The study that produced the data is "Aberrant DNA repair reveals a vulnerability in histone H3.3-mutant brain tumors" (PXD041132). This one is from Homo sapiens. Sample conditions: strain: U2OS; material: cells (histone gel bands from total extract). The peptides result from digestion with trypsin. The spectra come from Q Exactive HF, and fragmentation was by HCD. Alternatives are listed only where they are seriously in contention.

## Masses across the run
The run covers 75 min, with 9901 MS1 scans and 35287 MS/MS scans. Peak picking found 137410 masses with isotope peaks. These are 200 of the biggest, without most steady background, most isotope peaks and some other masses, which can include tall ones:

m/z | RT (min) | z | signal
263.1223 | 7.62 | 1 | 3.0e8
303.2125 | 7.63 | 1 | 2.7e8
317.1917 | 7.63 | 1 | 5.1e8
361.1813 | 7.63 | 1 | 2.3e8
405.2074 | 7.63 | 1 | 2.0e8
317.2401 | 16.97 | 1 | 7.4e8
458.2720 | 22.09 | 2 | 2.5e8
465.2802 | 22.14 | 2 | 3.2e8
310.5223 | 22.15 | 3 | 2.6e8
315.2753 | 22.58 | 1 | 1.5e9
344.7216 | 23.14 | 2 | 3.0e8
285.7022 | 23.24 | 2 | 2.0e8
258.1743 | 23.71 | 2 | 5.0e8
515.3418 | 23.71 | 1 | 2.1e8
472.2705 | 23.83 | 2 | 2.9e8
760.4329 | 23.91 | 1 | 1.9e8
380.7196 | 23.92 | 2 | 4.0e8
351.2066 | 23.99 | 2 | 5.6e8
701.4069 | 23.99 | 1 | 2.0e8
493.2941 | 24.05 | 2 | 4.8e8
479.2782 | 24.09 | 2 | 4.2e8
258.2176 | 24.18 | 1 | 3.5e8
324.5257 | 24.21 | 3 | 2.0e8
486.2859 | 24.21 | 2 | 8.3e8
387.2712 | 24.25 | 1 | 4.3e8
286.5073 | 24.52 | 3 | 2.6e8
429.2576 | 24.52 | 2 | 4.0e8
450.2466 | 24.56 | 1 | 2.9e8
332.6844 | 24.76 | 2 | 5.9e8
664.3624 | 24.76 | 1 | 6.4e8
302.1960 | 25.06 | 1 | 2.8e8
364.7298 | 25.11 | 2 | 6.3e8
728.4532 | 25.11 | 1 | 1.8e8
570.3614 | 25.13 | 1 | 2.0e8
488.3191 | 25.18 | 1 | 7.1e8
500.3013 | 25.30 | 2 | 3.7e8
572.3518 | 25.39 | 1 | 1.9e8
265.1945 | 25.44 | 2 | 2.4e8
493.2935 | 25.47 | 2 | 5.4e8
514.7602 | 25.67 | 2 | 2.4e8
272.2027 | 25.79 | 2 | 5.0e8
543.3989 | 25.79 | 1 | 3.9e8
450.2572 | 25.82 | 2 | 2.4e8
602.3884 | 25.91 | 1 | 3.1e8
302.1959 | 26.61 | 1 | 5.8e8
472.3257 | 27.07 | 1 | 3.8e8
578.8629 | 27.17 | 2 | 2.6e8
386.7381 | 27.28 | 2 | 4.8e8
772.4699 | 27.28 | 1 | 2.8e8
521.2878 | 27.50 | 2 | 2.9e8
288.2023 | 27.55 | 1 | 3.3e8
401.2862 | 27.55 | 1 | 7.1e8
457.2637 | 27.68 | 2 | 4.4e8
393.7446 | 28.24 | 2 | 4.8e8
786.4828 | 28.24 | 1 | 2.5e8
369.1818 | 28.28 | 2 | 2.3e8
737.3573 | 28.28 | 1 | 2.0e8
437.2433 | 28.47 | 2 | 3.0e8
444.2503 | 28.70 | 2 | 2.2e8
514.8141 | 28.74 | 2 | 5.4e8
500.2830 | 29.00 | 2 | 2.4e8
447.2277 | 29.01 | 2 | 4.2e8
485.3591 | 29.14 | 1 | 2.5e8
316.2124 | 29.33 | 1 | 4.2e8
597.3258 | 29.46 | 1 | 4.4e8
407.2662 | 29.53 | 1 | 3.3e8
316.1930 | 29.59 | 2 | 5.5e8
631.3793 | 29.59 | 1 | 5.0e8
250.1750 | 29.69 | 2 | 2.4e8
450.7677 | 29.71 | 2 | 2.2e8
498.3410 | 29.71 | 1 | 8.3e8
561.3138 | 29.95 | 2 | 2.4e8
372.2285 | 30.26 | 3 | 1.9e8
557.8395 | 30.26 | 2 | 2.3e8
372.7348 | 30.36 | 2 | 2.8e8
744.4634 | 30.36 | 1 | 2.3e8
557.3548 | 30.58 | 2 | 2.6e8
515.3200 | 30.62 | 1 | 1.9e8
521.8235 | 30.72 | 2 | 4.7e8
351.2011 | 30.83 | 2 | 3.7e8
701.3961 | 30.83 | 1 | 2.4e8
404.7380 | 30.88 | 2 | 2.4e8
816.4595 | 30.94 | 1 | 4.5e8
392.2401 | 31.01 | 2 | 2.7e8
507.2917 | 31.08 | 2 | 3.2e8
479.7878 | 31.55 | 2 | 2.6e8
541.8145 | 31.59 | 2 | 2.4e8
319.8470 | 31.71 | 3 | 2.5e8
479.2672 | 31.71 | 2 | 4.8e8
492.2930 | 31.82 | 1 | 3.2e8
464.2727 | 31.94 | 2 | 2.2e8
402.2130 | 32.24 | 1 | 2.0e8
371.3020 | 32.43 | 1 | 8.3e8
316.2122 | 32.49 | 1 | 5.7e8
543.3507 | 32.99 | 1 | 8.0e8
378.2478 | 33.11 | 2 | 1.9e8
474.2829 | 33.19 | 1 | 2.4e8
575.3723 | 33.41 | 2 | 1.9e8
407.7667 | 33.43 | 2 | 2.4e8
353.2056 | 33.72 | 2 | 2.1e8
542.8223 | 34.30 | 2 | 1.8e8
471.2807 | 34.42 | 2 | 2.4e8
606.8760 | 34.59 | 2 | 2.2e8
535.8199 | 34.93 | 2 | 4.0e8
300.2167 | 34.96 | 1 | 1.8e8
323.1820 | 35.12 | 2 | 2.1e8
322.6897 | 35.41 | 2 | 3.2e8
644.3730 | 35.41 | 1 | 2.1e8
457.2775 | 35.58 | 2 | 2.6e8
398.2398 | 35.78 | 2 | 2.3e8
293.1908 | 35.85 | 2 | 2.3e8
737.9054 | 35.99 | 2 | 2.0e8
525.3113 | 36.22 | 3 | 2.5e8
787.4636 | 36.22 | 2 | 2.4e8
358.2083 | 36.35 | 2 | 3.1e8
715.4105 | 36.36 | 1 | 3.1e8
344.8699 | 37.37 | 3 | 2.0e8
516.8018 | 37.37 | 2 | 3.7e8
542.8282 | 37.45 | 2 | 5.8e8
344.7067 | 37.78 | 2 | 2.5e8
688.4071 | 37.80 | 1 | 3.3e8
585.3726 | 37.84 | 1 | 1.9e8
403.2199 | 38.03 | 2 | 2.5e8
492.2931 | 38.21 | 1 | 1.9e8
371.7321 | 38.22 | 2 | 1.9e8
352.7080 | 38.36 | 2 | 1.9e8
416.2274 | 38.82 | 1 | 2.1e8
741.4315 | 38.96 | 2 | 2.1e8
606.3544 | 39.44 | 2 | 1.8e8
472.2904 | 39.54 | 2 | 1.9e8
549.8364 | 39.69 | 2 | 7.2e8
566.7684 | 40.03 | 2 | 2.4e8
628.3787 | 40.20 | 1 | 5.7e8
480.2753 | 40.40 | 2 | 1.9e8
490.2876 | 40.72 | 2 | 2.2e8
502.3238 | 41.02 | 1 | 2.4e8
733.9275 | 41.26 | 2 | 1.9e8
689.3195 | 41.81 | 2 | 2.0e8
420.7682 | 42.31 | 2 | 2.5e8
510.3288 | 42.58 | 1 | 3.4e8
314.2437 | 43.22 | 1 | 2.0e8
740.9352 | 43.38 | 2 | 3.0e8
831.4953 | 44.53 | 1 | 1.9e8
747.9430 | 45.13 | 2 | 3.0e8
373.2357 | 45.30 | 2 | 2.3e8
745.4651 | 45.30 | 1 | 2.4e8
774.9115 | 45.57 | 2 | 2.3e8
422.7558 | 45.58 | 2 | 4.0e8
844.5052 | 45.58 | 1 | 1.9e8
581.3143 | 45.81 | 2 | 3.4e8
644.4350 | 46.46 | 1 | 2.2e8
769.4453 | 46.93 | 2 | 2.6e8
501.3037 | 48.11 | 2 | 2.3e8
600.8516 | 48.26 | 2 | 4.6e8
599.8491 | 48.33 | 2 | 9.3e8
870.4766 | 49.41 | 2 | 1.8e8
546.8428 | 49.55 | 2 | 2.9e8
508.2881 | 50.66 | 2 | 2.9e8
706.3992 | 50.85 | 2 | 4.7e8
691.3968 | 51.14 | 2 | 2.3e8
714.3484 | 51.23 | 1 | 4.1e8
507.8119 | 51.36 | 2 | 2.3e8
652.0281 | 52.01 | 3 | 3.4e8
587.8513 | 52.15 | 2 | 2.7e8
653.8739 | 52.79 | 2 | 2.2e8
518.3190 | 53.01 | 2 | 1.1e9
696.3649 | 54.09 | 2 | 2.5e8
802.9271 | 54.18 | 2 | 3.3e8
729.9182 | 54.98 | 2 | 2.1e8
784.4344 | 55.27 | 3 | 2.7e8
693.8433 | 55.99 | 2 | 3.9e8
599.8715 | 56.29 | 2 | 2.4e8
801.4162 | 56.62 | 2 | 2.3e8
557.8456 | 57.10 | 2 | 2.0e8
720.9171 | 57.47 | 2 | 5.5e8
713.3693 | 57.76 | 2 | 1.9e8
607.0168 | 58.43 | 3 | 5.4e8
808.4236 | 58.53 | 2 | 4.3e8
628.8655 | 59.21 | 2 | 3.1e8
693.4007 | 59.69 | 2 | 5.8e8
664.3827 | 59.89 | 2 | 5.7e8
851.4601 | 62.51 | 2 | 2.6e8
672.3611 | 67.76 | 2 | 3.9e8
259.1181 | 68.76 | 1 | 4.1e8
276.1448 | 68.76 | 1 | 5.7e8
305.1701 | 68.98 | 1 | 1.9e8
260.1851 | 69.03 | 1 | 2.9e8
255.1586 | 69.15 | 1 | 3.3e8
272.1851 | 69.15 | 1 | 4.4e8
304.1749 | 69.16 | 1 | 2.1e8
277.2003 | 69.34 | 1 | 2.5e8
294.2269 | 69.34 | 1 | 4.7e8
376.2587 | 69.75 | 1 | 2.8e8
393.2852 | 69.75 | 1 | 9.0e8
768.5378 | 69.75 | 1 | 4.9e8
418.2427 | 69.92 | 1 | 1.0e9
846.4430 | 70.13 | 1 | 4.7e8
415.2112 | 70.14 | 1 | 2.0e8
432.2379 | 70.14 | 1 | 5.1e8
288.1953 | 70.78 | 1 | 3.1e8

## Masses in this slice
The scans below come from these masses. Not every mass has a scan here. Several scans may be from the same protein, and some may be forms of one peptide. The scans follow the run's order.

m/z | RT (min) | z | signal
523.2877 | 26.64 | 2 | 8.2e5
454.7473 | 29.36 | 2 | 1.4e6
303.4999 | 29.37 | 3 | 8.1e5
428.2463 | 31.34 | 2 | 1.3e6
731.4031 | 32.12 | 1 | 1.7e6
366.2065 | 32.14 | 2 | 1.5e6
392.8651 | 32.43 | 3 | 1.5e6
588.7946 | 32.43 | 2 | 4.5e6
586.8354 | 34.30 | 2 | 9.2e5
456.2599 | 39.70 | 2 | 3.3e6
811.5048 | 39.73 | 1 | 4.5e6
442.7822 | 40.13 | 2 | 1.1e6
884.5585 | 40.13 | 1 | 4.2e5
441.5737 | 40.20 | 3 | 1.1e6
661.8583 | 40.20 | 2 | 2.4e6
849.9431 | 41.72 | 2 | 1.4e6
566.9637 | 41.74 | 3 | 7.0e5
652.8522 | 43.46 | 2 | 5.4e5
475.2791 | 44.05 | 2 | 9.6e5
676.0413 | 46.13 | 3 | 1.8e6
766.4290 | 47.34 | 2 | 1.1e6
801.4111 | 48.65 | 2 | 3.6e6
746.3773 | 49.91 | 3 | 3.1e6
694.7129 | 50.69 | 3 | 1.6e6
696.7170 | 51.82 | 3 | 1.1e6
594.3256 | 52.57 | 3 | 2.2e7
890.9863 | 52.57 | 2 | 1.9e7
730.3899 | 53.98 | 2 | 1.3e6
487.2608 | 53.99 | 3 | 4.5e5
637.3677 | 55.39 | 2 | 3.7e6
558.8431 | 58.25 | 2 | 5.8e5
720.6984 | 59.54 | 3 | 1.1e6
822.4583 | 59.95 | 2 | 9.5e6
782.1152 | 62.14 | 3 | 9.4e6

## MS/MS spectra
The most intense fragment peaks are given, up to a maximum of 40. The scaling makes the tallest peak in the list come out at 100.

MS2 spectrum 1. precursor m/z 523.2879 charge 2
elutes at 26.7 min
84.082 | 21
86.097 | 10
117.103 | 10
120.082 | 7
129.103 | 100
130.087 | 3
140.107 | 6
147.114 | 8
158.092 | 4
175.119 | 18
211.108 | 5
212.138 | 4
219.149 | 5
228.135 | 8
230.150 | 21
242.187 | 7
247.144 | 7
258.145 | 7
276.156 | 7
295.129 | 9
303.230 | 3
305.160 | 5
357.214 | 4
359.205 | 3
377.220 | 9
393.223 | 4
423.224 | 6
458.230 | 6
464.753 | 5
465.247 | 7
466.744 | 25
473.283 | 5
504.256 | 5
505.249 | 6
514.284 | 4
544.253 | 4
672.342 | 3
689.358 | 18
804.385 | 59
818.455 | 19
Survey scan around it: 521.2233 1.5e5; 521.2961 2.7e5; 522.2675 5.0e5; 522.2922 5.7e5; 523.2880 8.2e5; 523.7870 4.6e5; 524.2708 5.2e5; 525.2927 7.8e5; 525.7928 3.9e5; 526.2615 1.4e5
Assignments:
- y1+, 175.119
- y3+, 473.283
- y5+, 689.358
- y6+, 804.385
- y7++, 466.744
- b2+, 242.187
- b3+, 357.214
- y1-NH3+, 158.092
- y7-NH3++, 458.230
- p-H2O++, 514.284
- immonium K-NH3, 84.082
- immonium L/I, 86.097
Peptide candidates:
1) LKDSEK(+56.03)NR (high, 90%)
Source protein: ATP-dependent RNA helicase DDX39A (DDX39A, O00148)

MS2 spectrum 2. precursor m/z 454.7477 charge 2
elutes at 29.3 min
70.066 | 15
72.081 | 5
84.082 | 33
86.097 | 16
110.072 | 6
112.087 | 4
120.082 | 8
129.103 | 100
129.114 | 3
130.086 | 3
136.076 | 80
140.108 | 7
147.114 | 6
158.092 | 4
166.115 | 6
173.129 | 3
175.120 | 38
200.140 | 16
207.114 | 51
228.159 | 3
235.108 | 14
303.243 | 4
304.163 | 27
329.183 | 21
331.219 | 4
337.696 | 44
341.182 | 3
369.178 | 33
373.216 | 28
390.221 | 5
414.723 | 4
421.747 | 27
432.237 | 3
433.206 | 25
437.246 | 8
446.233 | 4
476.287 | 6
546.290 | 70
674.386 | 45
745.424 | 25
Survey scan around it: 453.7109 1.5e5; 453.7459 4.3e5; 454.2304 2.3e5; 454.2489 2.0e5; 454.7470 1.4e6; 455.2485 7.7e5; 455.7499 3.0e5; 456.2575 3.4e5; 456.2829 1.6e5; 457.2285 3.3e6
Assignments:
- y1+, 175.120
- y2+, 304.163
- y3+, 433.206
- y4+, 546.290
- y5+, 674.386
- y5++, 337.696
- y6+, 745.424
- y6++, 373.216
- b2+, 235.108
- b4+, 476.287
- y1-NH3+, 158.092
- y5-NH3++, 329.183
- a2+, 207.114
- p-NH3++, 446.233
- internal AK, 200.140
- immonium K-NH3, 84.082
- immonium L/I, 86.097
- immonium R-NH3, 112.087
- immonium R, 129.114
- immonium Y, 136.076
Peptide candidates:
1) YAKLEER (very high, 99%)
Source protein: Zinc finger Ran-binding domain-containing protein 2 (ZRANB2, O95218)

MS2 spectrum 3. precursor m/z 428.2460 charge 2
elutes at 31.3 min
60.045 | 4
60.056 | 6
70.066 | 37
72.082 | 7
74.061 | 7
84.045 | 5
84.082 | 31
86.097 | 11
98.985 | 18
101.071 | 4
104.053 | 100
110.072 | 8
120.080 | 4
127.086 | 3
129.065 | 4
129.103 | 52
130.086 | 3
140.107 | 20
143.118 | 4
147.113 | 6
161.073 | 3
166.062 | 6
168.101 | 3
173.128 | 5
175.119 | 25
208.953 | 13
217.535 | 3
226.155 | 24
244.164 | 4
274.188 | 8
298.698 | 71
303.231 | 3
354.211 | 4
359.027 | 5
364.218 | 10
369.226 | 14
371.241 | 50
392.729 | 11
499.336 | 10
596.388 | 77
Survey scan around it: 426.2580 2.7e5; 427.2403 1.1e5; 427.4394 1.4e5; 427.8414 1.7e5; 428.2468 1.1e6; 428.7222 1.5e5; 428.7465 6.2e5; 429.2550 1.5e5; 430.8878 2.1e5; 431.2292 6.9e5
Assignments:
- y1+, 175.119
- y2+, 274.188
- y3+, 371.241
- y4+, 499.336
- y5+, 596.388
- y5++, 298.698
- y6++, 364.218
- y7++, 392.729
- b2+, 129.065
- y3-NH3+, 354.211
- a2+, 101.071
- internal PK, 226.155
- immonium P, 70.066
- immonium V, 72.082
- immonium K-NH3, 84.082
- immonium M, 104.053
Peptide candidates:
1) AGMPKPVR (very high, 99%)
Source protein: Actin-related protein 10 (ACTR10, Q9NZ32)

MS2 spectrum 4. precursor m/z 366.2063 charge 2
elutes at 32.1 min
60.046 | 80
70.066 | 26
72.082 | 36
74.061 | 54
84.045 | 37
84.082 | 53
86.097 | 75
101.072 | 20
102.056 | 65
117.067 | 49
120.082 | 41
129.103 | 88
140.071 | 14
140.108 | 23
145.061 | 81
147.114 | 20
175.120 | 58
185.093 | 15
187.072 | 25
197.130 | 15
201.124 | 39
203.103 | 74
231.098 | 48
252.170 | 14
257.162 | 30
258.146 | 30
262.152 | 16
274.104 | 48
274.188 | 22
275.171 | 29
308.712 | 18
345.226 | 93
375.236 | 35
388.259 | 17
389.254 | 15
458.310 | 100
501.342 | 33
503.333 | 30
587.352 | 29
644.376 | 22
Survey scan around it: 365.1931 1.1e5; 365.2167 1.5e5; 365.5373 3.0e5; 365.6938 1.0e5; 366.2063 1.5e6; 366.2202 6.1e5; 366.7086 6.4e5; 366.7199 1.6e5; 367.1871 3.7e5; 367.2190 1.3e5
Assignments:
- y1+, 175.120
- y2+, 274.188
- y3+, 345.226
- y4+, 458.310
- y5+, 587.352
- y6+, 644.376
- b2+, 145.061
- b3+, 274.104
- y2-NH3+, 257.162
- a1+, 60.046
- a2+, 117.067
- internal GE, 187.072
- immonium V, 72.082
- immonium E-H2O, 84.045
- immonium L/I, 86.097
- immonium E, 102.056
Peptide candidates:
1) SGELAVR (very high, 99%)
Source protein: Very long-chain specific acyl-CoA dehydrogenase, mitochondrial (ACADVL, P49748)

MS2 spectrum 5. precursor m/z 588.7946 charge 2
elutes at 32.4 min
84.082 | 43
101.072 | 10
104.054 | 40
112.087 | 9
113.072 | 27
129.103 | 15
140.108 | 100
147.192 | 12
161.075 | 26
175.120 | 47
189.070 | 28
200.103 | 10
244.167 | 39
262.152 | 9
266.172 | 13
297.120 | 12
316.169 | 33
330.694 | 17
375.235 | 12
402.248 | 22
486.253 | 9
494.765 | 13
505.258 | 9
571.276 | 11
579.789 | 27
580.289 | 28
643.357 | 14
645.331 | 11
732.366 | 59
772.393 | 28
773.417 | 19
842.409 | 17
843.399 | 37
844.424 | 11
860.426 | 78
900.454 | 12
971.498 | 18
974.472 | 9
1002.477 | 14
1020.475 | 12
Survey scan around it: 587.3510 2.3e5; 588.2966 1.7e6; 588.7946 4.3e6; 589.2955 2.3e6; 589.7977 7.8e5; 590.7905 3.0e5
Assignments:
- y1+, 175.120
- y2+, 262.152
- y3+, 375.235
- y5++, 330.694
- y8++, 494.765
- b2+, 189.070
- b9+, 1002.477
- y5-NH3+, 643.357
- y6-NH3+, 772.393
- y7-NH3+, 900.454
- y8-NH3+, 971.498
- y8-NH3++, 486.253
- a2+, 161.075
- a9+, 974.472
- p-H2O++, 579.789
- immonium Q, 101.072
- immonium M, 104.054
- immonium R-NH3, 112.087
- p-H2O++ isotope, 580.289
Peptide candidates:
1) GMAQEERLSR (very high, 99%)
Source protein: ATP-dependent RNA helicase DDX39A (DDX39A, O00148)

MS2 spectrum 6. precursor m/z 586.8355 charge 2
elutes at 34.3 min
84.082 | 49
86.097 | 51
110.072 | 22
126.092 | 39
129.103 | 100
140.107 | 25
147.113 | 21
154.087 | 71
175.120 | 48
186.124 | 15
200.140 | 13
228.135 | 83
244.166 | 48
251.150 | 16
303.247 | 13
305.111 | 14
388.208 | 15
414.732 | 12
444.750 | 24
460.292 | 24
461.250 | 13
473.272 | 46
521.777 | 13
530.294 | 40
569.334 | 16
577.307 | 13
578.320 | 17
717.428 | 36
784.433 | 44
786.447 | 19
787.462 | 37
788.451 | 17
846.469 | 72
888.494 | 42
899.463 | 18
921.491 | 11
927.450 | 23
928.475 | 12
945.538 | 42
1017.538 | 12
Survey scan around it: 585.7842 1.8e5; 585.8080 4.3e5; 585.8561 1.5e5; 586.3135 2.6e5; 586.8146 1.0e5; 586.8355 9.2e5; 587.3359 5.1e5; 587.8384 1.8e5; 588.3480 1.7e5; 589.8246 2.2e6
Assignments:
- y1+, 175.120
- y3+, 460.292
- y5+, 717.428
- y6+, 846.469
- y7+, 945.538
- y7++, 473.272
- y8++, 530.294
- b2+, 228.135
- y6-H2O++, 414.732
- y8-NH3++, 521.777
- a2+, 200.140
- p-NH3++, 578.320
- immonium K-NH3, 84.082
- immonium L/I, 86.097
Peptide candidates:
1) LNVEEKK(+56.03)TR (moderate, 80%)
2) LNVEEK(+56.03)KTR (very low, 5%)
These differ only in where the modification sits.
Source protein: Ras GTPase-activating protein-binding protein 2 (G3BP2, Q9UN86) (or a close relative)

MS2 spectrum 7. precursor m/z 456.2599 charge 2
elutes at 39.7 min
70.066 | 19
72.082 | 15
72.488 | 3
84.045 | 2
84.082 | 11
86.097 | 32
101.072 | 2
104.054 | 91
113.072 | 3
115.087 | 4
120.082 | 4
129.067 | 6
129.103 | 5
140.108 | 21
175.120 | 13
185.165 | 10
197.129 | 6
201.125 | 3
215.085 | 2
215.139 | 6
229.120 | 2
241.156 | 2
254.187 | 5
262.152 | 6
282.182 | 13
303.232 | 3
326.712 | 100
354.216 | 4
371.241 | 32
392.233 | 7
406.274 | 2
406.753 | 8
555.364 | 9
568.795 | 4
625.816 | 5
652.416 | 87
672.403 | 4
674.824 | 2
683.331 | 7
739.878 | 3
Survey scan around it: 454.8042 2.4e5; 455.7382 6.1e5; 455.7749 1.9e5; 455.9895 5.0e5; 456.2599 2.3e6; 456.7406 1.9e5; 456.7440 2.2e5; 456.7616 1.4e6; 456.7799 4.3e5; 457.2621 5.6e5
Compared with scan 3, the neutral mass is about 56.03 Da heavier. Shared peaks include that scan's b2+, y1+ and y3+. Moved by the same mass, divided by the ion's charge: that scan's y4+ to 555.364, y5+ to 652.416, y5++ to 326.712, y6++ to 392.233.
Assignments:
- y1+, 175.120
- y3+, 371.241
- y4+, 555.364
- y5+, 652.416
- y5++, 326.712
- y6++, 392.233
- b2+, 129.067
- y3-NH3+, 354.216
- a2+, 101.072
- internal PV, 197.129
- internal PK(+56.03)-CO, 254.187
- internal PK(+56.03), 282.182
- immonium P, 70.066
- immonium V, 72.082
- immonium M, 104.054
Peptide candidates:
1) AGMPK(+56.03)PVR (high, 90%)
Source protein: Actin-related protein 10 (ACTR10, Q9NZ32)

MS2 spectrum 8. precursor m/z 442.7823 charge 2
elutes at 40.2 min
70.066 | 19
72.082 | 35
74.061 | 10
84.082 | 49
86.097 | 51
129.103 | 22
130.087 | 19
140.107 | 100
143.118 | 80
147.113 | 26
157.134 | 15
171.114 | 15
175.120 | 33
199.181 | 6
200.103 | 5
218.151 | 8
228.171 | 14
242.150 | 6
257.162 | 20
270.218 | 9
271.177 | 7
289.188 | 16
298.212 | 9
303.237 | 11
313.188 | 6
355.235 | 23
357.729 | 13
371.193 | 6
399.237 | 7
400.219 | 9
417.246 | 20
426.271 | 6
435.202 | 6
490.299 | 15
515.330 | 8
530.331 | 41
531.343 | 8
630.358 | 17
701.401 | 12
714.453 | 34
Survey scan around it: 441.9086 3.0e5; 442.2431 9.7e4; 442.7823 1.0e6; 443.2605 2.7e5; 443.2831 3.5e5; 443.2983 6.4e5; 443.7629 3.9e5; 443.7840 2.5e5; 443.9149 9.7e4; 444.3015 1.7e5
Assignments:
- y1+, 147.113
- y2+, 218.151
- y3+, 289.188
- y4+, 417.246
- y5+, 530.331
- y6+, 714.453
- y6++, 357.729
- b2+, 171.114
- b3+, 355.235
- y1-H2O+, 129.103
- y1-NH3+, 130.087
- y3-H2O+, 271.177
- y4-H2O+, 399.237
- y4-NH3+, 400.219
- a2+, 143.118
- internal QA, 200.103
- internal IQ, 242.150
- internal LK(+56.03)-CO, 270.218
- internal LK(+56.03), 298.212
- internal IQA, 313.188
- internal K(+56.03)IQ, 426.271
- immonium K-NH3, 84.082
- immonium L/I, 86.097
Peptide candidates:
1) GLK(+56.03)IQAAK (high, 90%)
Source protein: Actin-related protein 10 (ACTR10, Q9NZ32)

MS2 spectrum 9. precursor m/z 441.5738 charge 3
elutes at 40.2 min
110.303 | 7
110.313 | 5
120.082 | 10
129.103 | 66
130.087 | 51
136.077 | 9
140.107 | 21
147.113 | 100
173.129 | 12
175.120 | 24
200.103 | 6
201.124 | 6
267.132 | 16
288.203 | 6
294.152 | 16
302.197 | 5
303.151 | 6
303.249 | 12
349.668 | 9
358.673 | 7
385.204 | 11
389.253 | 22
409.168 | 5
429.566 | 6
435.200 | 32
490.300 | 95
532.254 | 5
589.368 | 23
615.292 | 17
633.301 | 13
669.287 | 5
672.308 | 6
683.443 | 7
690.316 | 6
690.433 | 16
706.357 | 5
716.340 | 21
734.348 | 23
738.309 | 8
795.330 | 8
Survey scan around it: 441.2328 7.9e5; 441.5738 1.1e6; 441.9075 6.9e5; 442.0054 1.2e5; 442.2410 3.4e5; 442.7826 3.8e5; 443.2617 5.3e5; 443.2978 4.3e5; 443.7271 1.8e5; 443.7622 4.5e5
Assignments:
- y1+, 175.120
- y2+, 288.203
- y3+, 389.253
- y4+, 490.300
- y5+, 589.368
- b3+, 435.200
- b4+, 532.254
- b5+, 633.301
- b6+, 734.348
- b5-H2O+, 615.292
- b6-H2O+, 716.340
- b6-H2O++, 358.673
- a6+, 706.357
- internal TV-CO, 173.129
- internal TV, 201.124
- immonium Y, 136.077
Peptide candidates:
1) YRDPTTVTTLR (very high, 99%)
Source protein: Serine/threonine-protein phosphatase 2A 55 kDa regulatory subunit B alpha isoform (PPP2R2A, P63151)

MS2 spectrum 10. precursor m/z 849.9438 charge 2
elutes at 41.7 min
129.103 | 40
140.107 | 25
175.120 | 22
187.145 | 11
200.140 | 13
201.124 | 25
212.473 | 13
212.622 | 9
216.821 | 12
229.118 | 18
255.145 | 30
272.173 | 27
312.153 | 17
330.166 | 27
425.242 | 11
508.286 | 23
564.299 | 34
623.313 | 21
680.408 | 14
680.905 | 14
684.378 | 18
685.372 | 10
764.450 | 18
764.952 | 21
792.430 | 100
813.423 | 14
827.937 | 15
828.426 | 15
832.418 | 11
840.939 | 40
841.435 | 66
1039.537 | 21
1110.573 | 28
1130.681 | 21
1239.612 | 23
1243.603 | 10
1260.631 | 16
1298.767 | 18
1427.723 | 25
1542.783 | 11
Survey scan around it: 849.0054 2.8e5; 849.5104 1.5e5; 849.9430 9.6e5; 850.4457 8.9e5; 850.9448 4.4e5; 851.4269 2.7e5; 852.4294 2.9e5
Assignments:
- y1+, 175.120
- y2+, 272.173
- y5+, 684.378
- y6+, 813.423
- y9++, 564.299
- y11++, 685.372
- y13++, 792.430
- b2+, 229.118
- b3+, 330.166
- b11+, 1243.603
- b12+, 1427.723
- y2-NH3+, 255.145
- y8-NH3+, 1039.537
- y9-NH3+, 1110.573
- y10-NH3+, 1239.612
- b3-H2O+, 312.153
- b4-H2O+, 425.242
- a2+, 201.124
- p-H2O++, 840.939
- p-NH3++, 841.435
Peptide candidates:
1) DITLEASRENNK(+56.03)PR (high, 90%)
Source protein: Serine/threonine-protein phosphatase 2A 55 kDa regulatory subunit B alpha isoform (PPP2R2A, P63151)

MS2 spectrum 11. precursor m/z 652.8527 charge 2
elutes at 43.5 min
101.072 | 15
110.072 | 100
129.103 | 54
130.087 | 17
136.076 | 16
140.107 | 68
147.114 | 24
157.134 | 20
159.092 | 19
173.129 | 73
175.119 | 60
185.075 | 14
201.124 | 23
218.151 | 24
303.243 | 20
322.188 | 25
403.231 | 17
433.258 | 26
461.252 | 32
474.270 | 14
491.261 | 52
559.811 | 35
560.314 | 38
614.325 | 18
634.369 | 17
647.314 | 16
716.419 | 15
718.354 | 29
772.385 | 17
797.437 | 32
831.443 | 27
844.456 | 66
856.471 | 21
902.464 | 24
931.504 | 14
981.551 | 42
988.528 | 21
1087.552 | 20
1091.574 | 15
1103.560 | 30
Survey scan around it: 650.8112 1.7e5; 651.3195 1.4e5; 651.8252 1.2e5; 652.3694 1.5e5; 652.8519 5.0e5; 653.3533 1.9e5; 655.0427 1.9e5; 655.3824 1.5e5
Assignments:
- y1+, 147.114
- y2+, 218.151
- y4+, 403.231
- y5+, 474.270
- y9+, 844.456
- y10++, 491.261
- b4+, 461.252
- b6+, 647.314
- b7+, 718.354
- b8+, 831.443
- b11+, 1087.552
- y1-H2O+, 129.103
- y1-NH3+, 130.087
- y2-NH3+, 201.124
- a4+, 433.258
- immonium Q, 101.072
- immonium H, 110.072
Peptide candidates:
1) (-17.03)-QVLHGEALAGQAK (very high, 99%)
Source protein: Adenylyltransferase and sulfurtransferase MOCS3 (MOCS3, O95396)

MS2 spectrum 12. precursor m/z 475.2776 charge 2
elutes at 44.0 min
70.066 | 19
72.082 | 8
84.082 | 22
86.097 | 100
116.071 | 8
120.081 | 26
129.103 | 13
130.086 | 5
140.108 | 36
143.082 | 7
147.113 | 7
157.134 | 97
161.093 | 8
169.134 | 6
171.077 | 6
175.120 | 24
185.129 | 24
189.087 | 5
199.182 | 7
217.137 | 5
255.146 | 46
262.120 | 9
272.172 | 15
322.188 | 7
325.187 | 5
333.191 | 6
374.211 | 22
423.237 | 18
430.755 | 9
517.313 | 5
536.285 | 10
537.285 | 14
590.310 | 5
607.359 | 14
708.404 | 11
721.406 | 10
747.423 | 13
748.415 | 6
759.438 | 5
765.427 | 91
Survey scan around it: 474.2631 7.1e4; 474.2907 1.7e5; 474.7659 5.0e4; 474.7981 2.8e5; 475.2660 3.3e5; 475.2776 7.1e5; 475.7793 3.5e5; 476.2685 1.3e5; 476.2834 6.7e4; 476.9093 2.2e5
Assignments:
- y1+, 175.120
- y2+, 322.188
- y3+, 423.237
- y4+, 607.359
- y5+, 708.404
- y6+, 765.427
- b2+, 185.129
- y6-H2O+, 747.423
- y6-H2O++, 374.211
- y7-H2O++, 430.755
- b4-H2O+, 325.187
- a2+, 157.134
- immonium L/I, 86.097
- immonium F, 120.081
Peptide candidates:
1) ALGTK(+56.03)TFR (high, 90%)
Source protein: Actin-related protein 10 (ACTR10, Q9NZ32)

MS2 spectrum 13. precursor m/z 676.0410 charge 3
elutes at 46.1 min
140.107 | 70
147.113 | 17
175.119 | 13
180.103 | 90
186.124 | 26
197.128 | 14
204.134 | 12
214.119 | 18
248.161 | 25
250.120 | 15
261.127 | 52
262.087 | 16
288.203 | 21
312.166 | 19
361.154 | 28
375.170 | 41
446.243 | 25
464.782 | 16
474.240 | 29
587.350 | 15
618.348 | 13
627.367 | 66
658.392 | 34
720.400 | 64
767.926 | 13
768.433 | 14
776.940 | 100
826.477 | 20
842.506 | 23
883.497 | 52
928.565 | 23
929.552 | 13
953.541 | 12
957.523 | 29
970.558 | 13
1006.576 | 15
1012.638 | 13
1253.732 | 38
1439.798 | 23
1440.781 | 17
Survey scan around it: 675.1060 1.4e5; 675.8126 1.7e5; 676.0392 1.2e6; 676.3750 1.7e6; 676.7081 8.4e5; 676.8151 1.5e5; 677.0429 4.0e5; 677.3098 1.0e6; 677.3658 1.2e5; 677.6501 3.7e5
Assignments:
- y1+, 147.113
- y2+, 248.161
- y8+, 928.565
- y8++, 464.782
- y11+, 1253.732
- y11++, 627.367
- y13+, 1439.798
- y13++, 720.400
- y14++, 776.940
- y15++, 826.477
- y16++, 883.497
- b2+, 261.127
- b3+, 375.170
- b4+, 474.240
- y14-NH3++, 768.433
- b2-CH4SO+, 197.128
- a4+, 446.243
- internal NV-CO, 186.124
- internal NV, 214.119
- internal M(+15.99)N, 262.087
- internal M(+15.99)NV, 361.154
Peptide candidates:
1) IM(+15.99)NVIGEPIDERGPIKTK (high, 90%)
Source protein: ATP synthase F(1) complex subunit beta, mitochondrial (ATP5F1B, P06576)

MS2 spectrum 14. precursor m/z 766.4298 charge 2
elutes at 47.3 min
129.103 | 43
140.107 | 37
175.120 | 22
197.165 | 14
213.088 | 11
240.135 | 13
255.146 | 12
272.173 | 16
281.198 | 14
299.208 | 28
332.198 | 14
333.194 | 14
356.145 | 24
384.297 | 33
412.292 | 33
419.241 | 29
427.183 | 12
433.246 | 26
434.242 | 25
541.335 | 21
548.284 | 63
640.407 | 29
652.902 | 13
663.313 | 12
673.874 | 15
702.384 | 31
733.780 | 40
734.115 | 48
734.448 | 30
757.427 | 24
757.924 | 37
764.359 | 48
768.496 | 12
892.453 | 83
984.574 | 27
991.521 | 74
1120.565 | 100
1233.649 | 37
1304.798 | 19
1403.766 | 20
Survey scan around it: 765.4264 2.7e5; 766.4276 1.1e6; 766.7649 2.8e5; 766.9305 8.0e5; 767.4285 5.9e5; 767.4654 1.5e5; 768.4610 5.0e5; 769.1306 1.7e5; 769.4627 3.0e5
Assignments:
- y1+, 175.120
- y2+, 272.173
- y3+, 419.241
- y4+, 548.284
- y5+, 663.313
- y6+, 764.359
- y7+, 892.453
- y8+, 991.521
- y9+, 1120.565
- y10+, 1233.649
- y11++, 673.874
- y12+, 1403.766
- y12++, 702.384
- b3+, 299.208
- b4+, 412.292
- b5+, 541.335
- b6+, 640.407
- b7+, 768.496
- b9+, 984.574
- y2-NH3+, 255.146
- b3-H2O+, 281.198
- a4+, 384.297
- p-H2O++, 757.427
- p-NH3++, 757.924
Peptide candidates:
1) KGLIEVKTDEFPR (very high, 99%)
Source protein: Acetyl-CoA acetyltransferase, cytosolic (ACAT2, Q9BWD1)

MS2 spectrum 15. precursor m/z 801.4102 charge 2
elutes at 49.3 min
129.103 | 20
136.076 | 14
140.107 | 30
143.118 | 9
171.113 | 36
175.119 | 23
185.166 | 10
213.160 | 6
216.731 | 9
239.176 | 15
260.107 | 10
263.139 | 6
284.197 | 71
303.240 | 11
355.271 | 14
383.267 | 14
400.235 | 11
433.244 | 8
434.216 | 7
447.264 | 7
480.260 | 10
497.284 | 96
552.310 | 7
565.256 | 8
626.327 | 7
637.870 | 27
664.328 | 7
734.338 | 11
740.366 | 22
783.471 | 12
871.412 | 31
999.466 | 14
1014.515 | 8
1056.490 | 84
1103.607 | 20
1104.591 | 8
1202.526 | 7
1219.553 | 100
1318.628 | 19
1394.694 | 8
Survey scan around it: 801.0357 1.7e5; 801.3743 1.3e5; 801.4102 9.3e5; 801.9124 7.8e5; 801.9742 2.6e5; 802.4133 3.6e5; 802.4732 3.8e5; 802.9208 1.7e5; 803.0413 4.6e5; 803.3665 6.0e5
Assignments:
- y1+, 175.119
- y4+, 400.235
- y5+, 497.284
- y6+, 626.327
- y7+, 740.366
- y8+, 871.412
- y9+, 999.466
- y10+, 1056.490
- y11+, 1219.553
- y12+, 1318.628
- b2+, 171.113
- b3+, 284.197
- b4+, 383.267
- y5-NH3+, 480.260
- y11-NH3+, 1202.526
- a2+, 143.118
- a4+, 355.271
- internal LV-CO, 185.166
- internal LV, 213.160
- internal QM, 260.107
- internal VY, 263.139
- internal LVYG, 433.244
- internal ALVY, 447.264
- immonium Y, 136.076
Peptide candidates:
1) VALVYGQMNEPPGAR (very high, 99%)
Source protein: ATP synthase F(1) complex subunit beta, mitochondrial (ATP5F1B, P06576)

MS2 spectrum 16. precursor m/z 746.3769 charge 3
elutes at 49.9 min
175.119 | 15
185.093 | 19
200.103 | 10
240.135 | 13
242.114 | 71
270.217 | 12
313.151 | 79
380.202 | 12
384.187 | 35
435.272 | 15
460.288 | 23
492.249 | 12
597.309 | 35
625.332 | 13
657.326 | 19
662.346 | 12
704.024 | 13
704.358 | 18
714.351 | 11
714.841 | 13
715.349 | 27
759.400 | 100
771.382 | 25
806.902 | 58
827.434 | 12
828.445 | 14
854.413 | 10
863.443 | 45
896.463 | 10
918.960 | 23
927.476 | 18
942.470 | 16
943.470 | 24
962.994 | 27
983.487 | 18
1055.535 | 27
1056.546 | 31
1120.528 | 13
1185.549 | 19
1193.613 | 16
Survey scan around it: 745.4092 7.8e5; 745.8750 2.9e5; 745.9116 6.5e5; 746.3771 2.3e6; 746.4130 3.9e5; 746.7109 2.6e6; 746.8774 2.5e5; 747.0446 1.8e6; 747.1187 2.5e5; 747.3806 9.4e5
Assignments:
- y1+, 175.119
- y4+, 460.288
- y6+, 662.346
- y7+, 759.400
- y7++, 380.202
- y8+, 896.463
- y9+, 983.487
- y9++, 492.249
- y11+, 1185.549
- internal GAA, 200.103
Peptide candidates:
1) AGGAAQLALDK(+56.03)SDSHPSDALTR (low, 40%)
Source protein: Very long-chain specific acyl-CoA dehydrogenase, mitochondrial (ACADVL, P49748), if the peptide is right

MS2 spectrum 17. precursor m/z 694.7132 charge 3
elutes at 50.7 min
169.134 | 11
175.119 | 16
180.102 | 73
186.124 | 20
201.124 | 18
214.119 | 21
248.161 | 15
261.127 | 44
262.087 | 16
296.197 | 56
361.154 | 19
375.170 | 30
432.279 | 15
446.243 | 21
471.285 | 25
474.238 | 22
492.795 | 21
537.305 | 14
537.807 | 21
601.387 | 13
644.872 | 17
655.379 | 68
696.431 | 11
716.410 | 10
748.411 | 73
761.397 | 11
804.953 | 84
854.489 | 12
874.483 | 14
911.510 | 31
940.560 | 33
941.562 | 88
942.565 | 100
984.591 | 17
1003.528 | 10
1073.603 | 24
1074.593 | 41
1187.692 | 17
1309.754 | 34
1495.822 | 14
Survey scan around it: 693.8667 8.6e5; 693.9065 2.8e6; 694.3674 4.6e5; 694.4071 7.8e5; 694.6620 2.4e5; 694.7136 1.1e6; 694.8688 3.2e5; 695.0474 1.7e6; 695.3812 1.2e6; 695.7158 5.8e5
Assignments:
- y2+, 248.161
- y3+, 432.279
- y8+, 984.591
- y8++, 492.795
- y11+, 1309.754
- y11++, 655.379
- y13+, 1495.822
- y13++, 748.411
- y14++, 804.953
- y15++, 854.489
- y16++, 911.510
- b2+, 261.127
- b3+, 375.170
- b4+, 474.238
- a4+, 446.243
- internal M(+15.99)NV, 361.154
Peptide candidates:
1) IM(+15.99)NVIGEPIDERGPIK(+56.03)TK (low, 40%)
Source protein: ATP synthase F(1) complex subunit beta, mitochondrial (ATP5F1B, P06576), if the peptide is right

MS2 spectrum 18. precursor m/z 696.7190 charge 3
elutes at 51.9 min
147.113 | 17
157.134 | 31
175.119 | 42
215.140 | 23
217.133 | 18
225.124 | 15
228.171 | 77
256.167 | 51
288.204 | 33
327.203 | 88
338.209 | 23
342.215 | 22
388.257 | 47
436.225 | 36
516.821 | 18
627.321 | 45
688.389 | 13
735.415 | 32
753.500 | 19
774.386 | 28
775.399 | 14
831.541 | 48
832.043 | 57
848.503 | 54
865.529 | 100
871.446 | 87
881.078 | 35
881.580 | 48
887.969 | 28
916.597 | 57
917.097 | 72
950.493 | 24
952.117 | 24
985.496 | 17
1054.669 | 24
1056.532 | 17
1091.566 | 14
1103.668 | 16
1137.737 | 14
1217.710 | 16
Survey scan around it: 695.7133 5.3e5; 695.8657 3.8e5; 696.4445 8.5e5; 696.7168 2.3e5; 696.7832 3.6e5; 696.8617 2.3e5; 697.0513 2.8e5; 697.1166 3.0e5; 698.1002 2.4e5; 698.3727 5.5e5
Assignments:
- y1+, 147.113
- y7+, 627.321
- y8+, 774.386
- y9+, 871.446
- y9++, 436.225
- y10+, 985.496
- y11+, 1056.532
- b2+, 256.167
- b7+, 735.415
- b8+, 848.503
- b9++, 516.821
- b10+, 1103.668
- b11+, 1217.710
- a1+, 157.134
- a2+, 228.171
Peptide candidates:
1) K(+56.03)AHLGTALK(+56.03)ANPFGGASHAK (very low, 30%)
2) (+56.03)-KAHLGTALK(+56.03)ANPFGGASHAK (very low, 5%)
These differ only in where the modification sits.
Source protein: Small ribosomal subunit protein uS12 (RPS23, P62266), if the peptide is right

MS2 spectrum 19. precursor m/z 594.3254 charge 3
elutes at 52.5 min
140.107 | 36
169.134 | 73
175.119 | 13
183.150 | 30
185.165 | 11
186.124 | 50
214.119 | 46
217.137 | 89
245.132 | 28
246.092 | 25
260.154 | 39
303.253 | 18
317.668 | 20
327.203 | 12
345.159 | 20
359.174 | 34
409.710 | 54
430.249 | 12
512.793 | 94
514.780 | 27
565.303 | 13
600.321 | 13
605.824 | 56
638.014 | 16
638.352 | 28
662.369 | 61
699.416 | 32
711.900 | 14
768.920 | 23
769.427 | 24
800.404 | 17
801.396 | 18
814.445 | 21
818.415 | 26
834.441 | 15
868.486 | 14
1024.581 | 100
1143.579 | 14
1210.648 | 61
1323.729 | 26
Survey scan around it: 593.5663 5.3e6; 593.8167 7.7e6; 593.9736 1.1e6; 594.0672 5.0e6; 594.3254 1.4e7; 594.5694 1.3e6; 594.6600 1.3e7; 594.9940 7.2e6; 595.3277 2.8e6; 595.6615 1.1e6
Assignments:
- y6+, 699.416
- y7+, 814.445
- y9+, 1024.581
- y9++, 512.793
- y11+, 1210.648
- y11++, 605.824
- y12+, 1323.729
- y12++, 662.369
- y13++, 711.900
- y14++, 768.920
- y15++, 834.441
- b2+, 245.132
- b3+, 359.174
- a2+, 217.137
- internal NV-CO, 186.124
- internal NV, 214.119
- internal MN, 246.092
- internal NVI, 327.203
- internal MNV, 345.159
- y14++ isotope, 769.427
Peptide candidates:
1) IMNVIGEPIDERGPIK (very high, 99%)
Source protein: ATP synthase F(1) complex subunit beta, mitochondrial (ATP5F1B, P06576)

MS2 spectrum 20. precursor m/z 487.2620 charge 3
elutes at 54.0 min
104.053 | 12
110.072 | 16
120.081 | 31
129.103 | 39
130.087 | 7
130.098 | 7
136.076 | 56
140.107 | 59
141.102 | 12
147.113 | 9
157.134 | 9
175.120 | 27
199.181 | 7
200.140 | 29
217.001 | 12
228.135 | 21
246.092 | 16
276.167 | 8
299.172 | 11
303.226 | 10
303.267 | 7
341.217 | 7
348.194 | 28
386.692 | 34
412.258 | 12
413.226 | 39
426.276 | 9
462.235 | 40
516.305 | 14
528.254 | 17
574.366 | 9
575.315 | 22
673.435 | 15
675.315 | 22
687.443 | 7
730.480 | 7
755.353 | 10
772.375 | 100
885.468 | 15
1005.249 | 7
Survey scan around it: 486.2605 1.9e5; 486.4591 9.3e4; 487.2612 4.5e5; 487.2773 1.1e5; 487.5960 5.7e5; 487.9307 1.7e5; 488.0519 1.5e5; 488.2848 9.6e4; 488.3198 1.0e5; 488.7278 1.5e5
Assignments:
- y1+, 175.120
- y2+, 276.167
- y3+, 413.226
- y4+, 528.254
- y5+, 675.315
- y6+, 772.375
- y6++, 386.692
- y7+, 885.468
- b2+, 348.194
- b3+, 462.235
- b4+, 575.315
- y6-NH3+, 755.353
- internal NI-CO, 200.140
- internal NI, 228.135
- internal K(+56.03)N, 299.172
- internal NIL, 341.217
- internal K(+56.03)NI, 412.258
- immonium H, 110.072
- immonium F, 120.081
- immonium Y, 136.076
Peptide candidates:
1) YK(+56.03)NILPFDHTR (high, 90%)
Source protein: Tyrosine-protein phosphatase non-receptor type 11 (PTPN11, Q06124)

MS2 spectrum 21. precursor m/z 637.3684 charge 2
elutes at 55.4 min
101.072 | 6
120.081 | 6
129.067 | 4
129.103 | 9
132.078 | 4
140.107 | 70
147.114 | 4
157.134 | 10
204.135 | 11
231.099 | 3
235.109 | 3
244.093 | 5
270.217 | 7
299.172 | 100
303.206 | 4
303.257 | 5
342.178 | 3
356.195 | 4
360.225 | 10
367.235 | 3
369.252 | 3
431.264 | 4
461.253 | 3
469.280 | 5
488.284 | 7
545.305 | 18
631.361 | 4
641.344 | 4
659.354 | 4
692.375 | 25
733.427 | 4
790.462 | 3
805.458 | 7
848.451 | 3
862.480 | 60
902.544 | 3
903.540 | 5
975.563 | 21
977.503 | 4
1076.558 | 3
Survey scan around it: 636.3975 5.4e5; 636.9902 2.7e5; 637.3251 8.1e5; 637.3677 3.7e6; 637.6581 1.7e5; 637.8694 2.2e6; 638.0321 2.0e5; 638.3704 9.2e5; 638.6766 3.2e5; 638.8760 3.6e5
Assignments:
- y1+, 147.114
- y2+, 204.135
- y3+, 303.206
- y4+, 360.225
- y5+, 431.264
- y6+, 488.284
- y7+, 545.305
- y8+, 692.375
- y9+, 805.458
- y10+, 862.480
- y11+, 975.563
- b3+, 299.172
- b5+, 469.280
- y1-H2O+, 129.103
- internal GA-CO, 101.072
- internal GA, 129.067
- immonium F, 120.081
Peptide candidates:
1) GGK(+56.03)IGLFGGAGVGK (high, 90%)
Source protein: ATP synthase F(1) complex subunit beta, mitochondrial (ATP5F1B, P06576)

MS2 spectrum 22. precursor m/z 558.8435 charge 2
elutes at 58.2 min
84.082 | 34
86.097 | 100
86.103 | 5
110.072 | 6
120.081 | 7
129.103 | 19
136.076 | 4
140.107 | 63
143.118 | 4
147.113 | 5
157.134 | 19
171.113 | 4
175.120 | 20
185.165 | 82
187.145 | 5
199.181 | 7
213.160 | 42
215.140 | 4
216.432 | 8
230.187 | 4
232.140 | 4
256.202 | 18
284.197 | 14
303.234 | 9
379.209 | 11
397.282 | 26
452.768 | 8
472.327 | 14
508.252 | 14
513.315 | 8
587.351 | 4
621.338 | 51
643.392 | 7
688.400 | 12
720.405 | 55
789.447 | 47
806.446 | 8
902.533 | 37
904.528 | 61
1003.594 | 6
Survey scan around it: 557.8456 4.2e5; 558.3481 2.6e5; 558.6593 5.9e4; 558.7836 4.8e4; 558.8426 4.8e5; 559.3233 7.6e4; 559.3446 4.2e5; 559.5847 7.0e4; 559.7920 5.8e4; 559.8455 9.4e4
Assignments:
- y1+, 175.120
- y2+, 232.140
- y3+, 379.209
- y4+, 508.252
- y5+, 621.338
- y6+, 720.405
- y7+, 904.528
- y7++, 452.768
- y8+, 1003.594
- b2+, 213.160
- b3+, 397.282
- a2+, 185.165
- internal VK(+56.03)-CO, 256.202
- internal VK(+56.03), 284.197
- immonium L/I, 86.097
- immonium F, 120.081
Peptide candidates:
1) LVK(+56.03)VLEFGR (high, 90%)
Source protein: Nucleolar protein 14 (NOP14, P78316)

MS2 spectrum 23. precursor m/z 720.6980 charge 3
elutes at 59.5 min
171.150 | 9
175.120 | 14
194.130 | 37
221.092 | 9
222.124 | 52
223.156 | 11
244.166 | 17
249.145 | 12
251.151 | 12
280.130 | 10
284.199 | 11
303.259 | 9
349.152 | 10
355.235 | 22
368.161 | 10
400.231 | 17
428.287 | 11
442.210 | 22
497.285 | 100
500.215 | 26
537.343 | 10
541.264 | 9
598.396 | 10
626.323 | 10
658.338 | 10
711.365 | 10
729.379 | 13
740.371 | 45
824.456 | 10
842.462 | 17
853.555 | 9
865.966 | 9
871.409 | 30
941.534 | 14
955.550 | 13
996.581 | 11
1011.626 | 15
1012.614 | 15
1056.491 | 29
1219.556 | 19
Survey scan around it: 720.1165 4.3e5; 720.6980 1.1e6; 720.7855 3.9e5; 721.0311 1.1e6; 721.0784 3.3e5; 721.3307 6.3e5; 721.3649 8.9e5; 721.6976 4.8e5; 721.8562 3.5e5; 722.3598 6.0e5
Compared with scan 15, the neutral mass is about 558.27 Da heavier. Recurring here: scan 15's y1+, y4+, y5+, y6+, y7+, y8+, y10+ and y11+. Moved by the same mass: that scan's b2+ to 729.379 (b7+ here), b3+ to 842.462 (b8+ here), b4+ to 941.534 (b9+ here).
Assignments:
- y1+, 175.120
- y4+, 400.231
- y5+, 497.285
- y5++, 249.145
- y6+, 626.323
- y7+, 740.371
- y8+, 871.409
- y10+, 1056.491
- y11+, 1219.556
- b6+, 658.338
- b7+, 729.379
- b8+, 842.462
- b9+, 941.534
- b5-H2O+, 541.264
- b7-H2O+, 711.365
- b8-H2O+, 824.456
- internal YG, 221.092
- internal K(+56.03)V, 284.199
- internal YGQ, 349.152
- internal K(+56.03)VA, 355.235
Peptide candidates:
1) DATSK(+56.03)VALVYGQMNEPPGAR (high, 85%)
Source protein: ATP synthase F(1) complex subunit beta, mitochondrial (ATP5F1B, P06576)

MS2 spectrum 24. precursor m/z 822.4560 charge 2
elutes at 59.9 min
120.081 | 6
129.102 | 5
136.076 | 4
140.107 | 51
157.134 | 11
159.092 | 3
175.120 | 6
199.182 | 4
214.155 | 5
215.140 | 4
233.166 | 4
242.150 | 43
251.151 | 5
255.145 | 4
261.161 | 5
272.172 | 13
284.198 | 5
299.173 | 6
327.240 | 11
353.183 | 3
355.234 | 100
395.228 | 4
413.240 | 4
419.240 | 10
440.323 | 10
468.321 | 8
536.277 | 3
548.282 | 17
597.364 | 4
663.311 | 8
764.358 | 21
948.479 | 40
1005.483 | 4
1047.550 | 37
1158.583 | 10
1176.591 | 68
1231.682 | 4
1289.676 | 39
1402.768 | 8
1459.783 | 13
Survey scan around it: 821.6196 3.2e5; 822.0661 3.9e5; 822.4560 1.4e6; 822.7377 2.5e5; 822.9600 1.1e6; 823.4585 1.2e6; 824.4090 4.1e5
Relative to scan 14, this peptide measures about 112.05 Da heavier. Recurring here: that scan's y1+, y2+, y3+, y4+, y5+ and y6+.
Assignments:
- y1+, 175.120
- y2+, 272.172
- y3+, 419.240
- y4+, 548.282
- y5+, 663.311
- y6+, 764.358
- y7+, 948.479
- y8+, 1047.550
- y9+, 1176.591
- y10+, 1289.676
- y11+, 1402.768
- y12+, 1459.783
- b2+, 242.150
- b3+, 355.234
- b4+, 468.321
- b5+, 597.364
- y2-NH3+, 255.145
- y9-H2O+, 1158.583
- a1+, 157.134
- a2+, 214.155
- a3+, 327.240
- a4+, 440.323
- internal VK(+56.03), 284.198
- internal EVK(+56.03)-H2O, 395.228
- internal EVK(+56.03), 413.240
- immonium F, 120.081
Peptide candidates:
1) K(+56.03)GLIEVK(+56.03)TDEFPR (high, 90%)
Source protein: Acetyl-CoA acetyltransferase, cytosolic (ACAT2, Q9BWD1)

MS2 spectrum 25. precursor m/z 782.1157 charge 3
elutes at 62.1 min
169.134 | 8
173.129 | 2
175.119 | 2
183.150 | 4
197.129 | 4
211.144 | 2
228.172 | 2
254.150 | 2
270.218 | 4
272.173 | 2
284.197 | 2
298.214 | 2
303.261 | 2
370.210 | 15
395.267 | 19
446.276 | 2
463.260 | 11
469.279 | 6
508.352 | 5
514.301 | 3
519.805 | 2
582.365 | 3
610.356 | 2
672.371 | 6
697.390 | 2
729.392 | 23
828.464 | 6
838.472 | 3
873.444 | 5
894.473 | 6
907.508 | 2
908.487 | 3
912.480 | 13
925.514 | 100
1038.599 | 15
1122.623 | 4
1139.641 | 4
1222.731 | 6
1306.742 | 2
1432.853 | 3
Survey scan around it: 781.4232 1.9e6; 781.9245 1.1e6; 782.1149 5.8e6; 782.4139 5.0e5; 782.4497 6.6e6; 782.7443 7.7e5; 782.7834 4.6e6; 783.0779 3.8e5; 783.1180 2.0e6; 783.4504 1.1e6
Assignments:
- y1+, 175.119
- y4+, 446.276
- y6+, 672.371
- y7+, 729.392
- y8+, 828.464
- y9+, 925.514
- y9++, 463.260
- y10+, 1038.599
- y10++, 519.805
- y11+, 1222.731
- y13+, 1432.853
- b3+, 370.210
- b4+, 469.279
- b5+, 582.365
- b6+, 697.390
- b9+, 912.480
- b11+, 1122.623
- b12+, 1306.742
- y9-H2O+, 907.508
- y9-NH3+, 908.487
- b9-H2O+, 894.473
- internal PV-CO, 169.134
- internal PI-CO, 183.150
- internal PV, 197.129
- internal PI, 211.144
- internal PVG, 254.150
- internal IK(+56.03)-CO, 270.218
- internal K(+56.03)V, 284.197
- internal IK(+56.03), 298.214
- internal PIK(+56.03), 395.267
- internal PIK(+56.03)I, 508.352
Peptide candidates:
1) GQK(+56.03)VLDSGAPIK(+56.03)IPVGPETLGR (high, 85%)
Source protein: ATP synthase F(1) complex subunit beta, mitochondrial (ATP5F1B, P06576)

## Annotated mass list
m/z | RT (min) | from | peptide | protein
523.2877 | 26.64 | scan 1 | LKDSEK(+56.03)NR | DDX39A
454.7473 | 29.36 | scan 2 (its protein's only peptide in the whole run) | YAKLEER | ZRANB2 (rests on one peptide)
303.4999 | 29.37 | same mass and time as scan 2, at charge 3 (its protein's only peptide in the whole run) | YAKLEER | ZRANB2 (rests on one peptide)
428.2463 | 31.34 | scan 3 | AGMPKPVR | ACTR10
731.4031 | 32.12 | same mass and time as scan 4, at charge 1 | SGELAVR | ACADVL
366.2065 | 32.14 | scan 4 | SGELAVR | ACADVL
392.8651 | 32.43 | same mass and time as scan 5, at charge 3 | GMAQEERLSR | DDX39A
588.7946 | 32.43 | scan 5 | GMAQEERLSR | DDX39A
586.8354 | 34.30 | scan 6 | LNVEEKK(+56.03)TR (site uncertain) | G3BP2 (or a close relative)
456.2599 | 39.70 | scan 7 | AGMPK(+56.03)PVR | ACTR10
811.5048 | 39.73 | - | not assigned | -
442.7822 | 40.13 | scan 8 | GLK(+56.03)IQAAK | ACTR10
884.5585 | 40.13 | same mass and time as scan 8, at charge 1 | GLK(+56.03)IQAAK | ACTR10
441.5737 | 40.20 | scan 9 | YRDPTTVTTLR | PPP2R2A
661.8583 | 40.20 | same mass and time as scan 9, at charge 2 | YRDPTTVTTLR | PPP2R2A
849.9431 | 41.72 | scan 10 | DITLEASRENNK(+56.03)PR | PPP2R2A
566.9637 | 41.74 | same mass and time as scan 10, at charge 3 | DITLEASRENNK(+56.03)PR | PPP2R2A
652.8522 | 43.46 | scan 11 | (-17.03)-QVLHGEALAGQAK | MOCS3
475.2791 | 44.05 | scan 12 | ALGTK(+56.03)TFR | ACTR10
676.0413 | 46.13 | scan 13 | IM(+15.99)NVIGEPIDERGPIKTK | ATP5F1B
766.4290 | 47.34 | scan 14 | KGLIEVKTDEFPR | ACAT2
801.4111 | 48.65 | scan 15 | VALVYGQMNEPPGAR | ATP5F1B
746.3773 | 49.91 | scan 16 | AGGAAQLALDK(+56.03)SDSHPSDALTR (only a guess) | ACADVL, if the peptide is right
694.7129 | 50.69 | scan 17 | IM(+15.99)NVIGEPIDERGPIK(+56.03)TK (only a guess) | ATP5F1B, if the peptide is right
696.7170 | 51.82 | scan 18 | K(+56.03)AHLGTALK(+56.03)ANPFGGASHAK (only a guess) | RPS23, if the peptide is right
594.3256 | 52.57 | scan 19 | IMNVIGEPIDERGPIK | ATP5F1B
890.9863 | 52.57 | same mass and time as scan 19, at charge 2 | IMNVIGEPIDERGPIK | ATP5F1B
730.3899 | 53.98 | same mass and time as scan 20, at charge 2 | YK(+56.03)NILPFDHTR | PTPN11
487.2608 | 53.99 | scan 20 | YK(+56.03)NILPFDHTR | PTPN11
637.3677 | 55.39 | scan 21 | GGK(+56.03)IGLFGGAGVGK | ATP5F1B
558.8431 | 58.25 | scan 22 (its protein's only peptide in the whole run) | LVK(+56.03)VLEFGR | NOP14 (rests on one peptide)
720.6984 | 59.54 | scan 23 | DATSK(+56.03)VALVYGQMNEPPGAR | ATP5F1B
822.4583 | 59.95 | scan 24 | K(+56.03)GLIEVK(+56.03)TDEFPR | ACAT2
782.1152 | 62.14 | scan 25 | GQK(+56.03)VLDSGAPIK(+56.03)IPVGPETLGR | ATP5F1B

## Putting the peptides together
- Scans 1 and 5: 2 peptides of ATP-dependent RNA helicase DDX39A (DDX39A, O00148). These scans cover residues 268-275 and 319-328 of its 427 residues.
- Scans 3, 7, 8 and 12: 3 peptides of Actin-related protein 10 (ACTR10, Q9NZ32). These scans cover residues 46-53, 223-230 and 335-342 of its 417 residues.
- Scans 9 and 10: 2 peptides of Serine/threonine-protein phosphatase 2A 55 kDa regulatory subunit B alpha isoform (PPP2R2A, P63151). These scans cover residues 143-153 and 376-389 of its 447 residues.
- Scans 13, 15, 19, 21, 23 and 25: 6 peptides of ATP synthase F(1) complex subunit beta, mitochondrial (ATP5F1B, P06576). These scans cover residues 122-161, 199-212 and 260-279 of its 529 residues. Scan 17 may belong here too.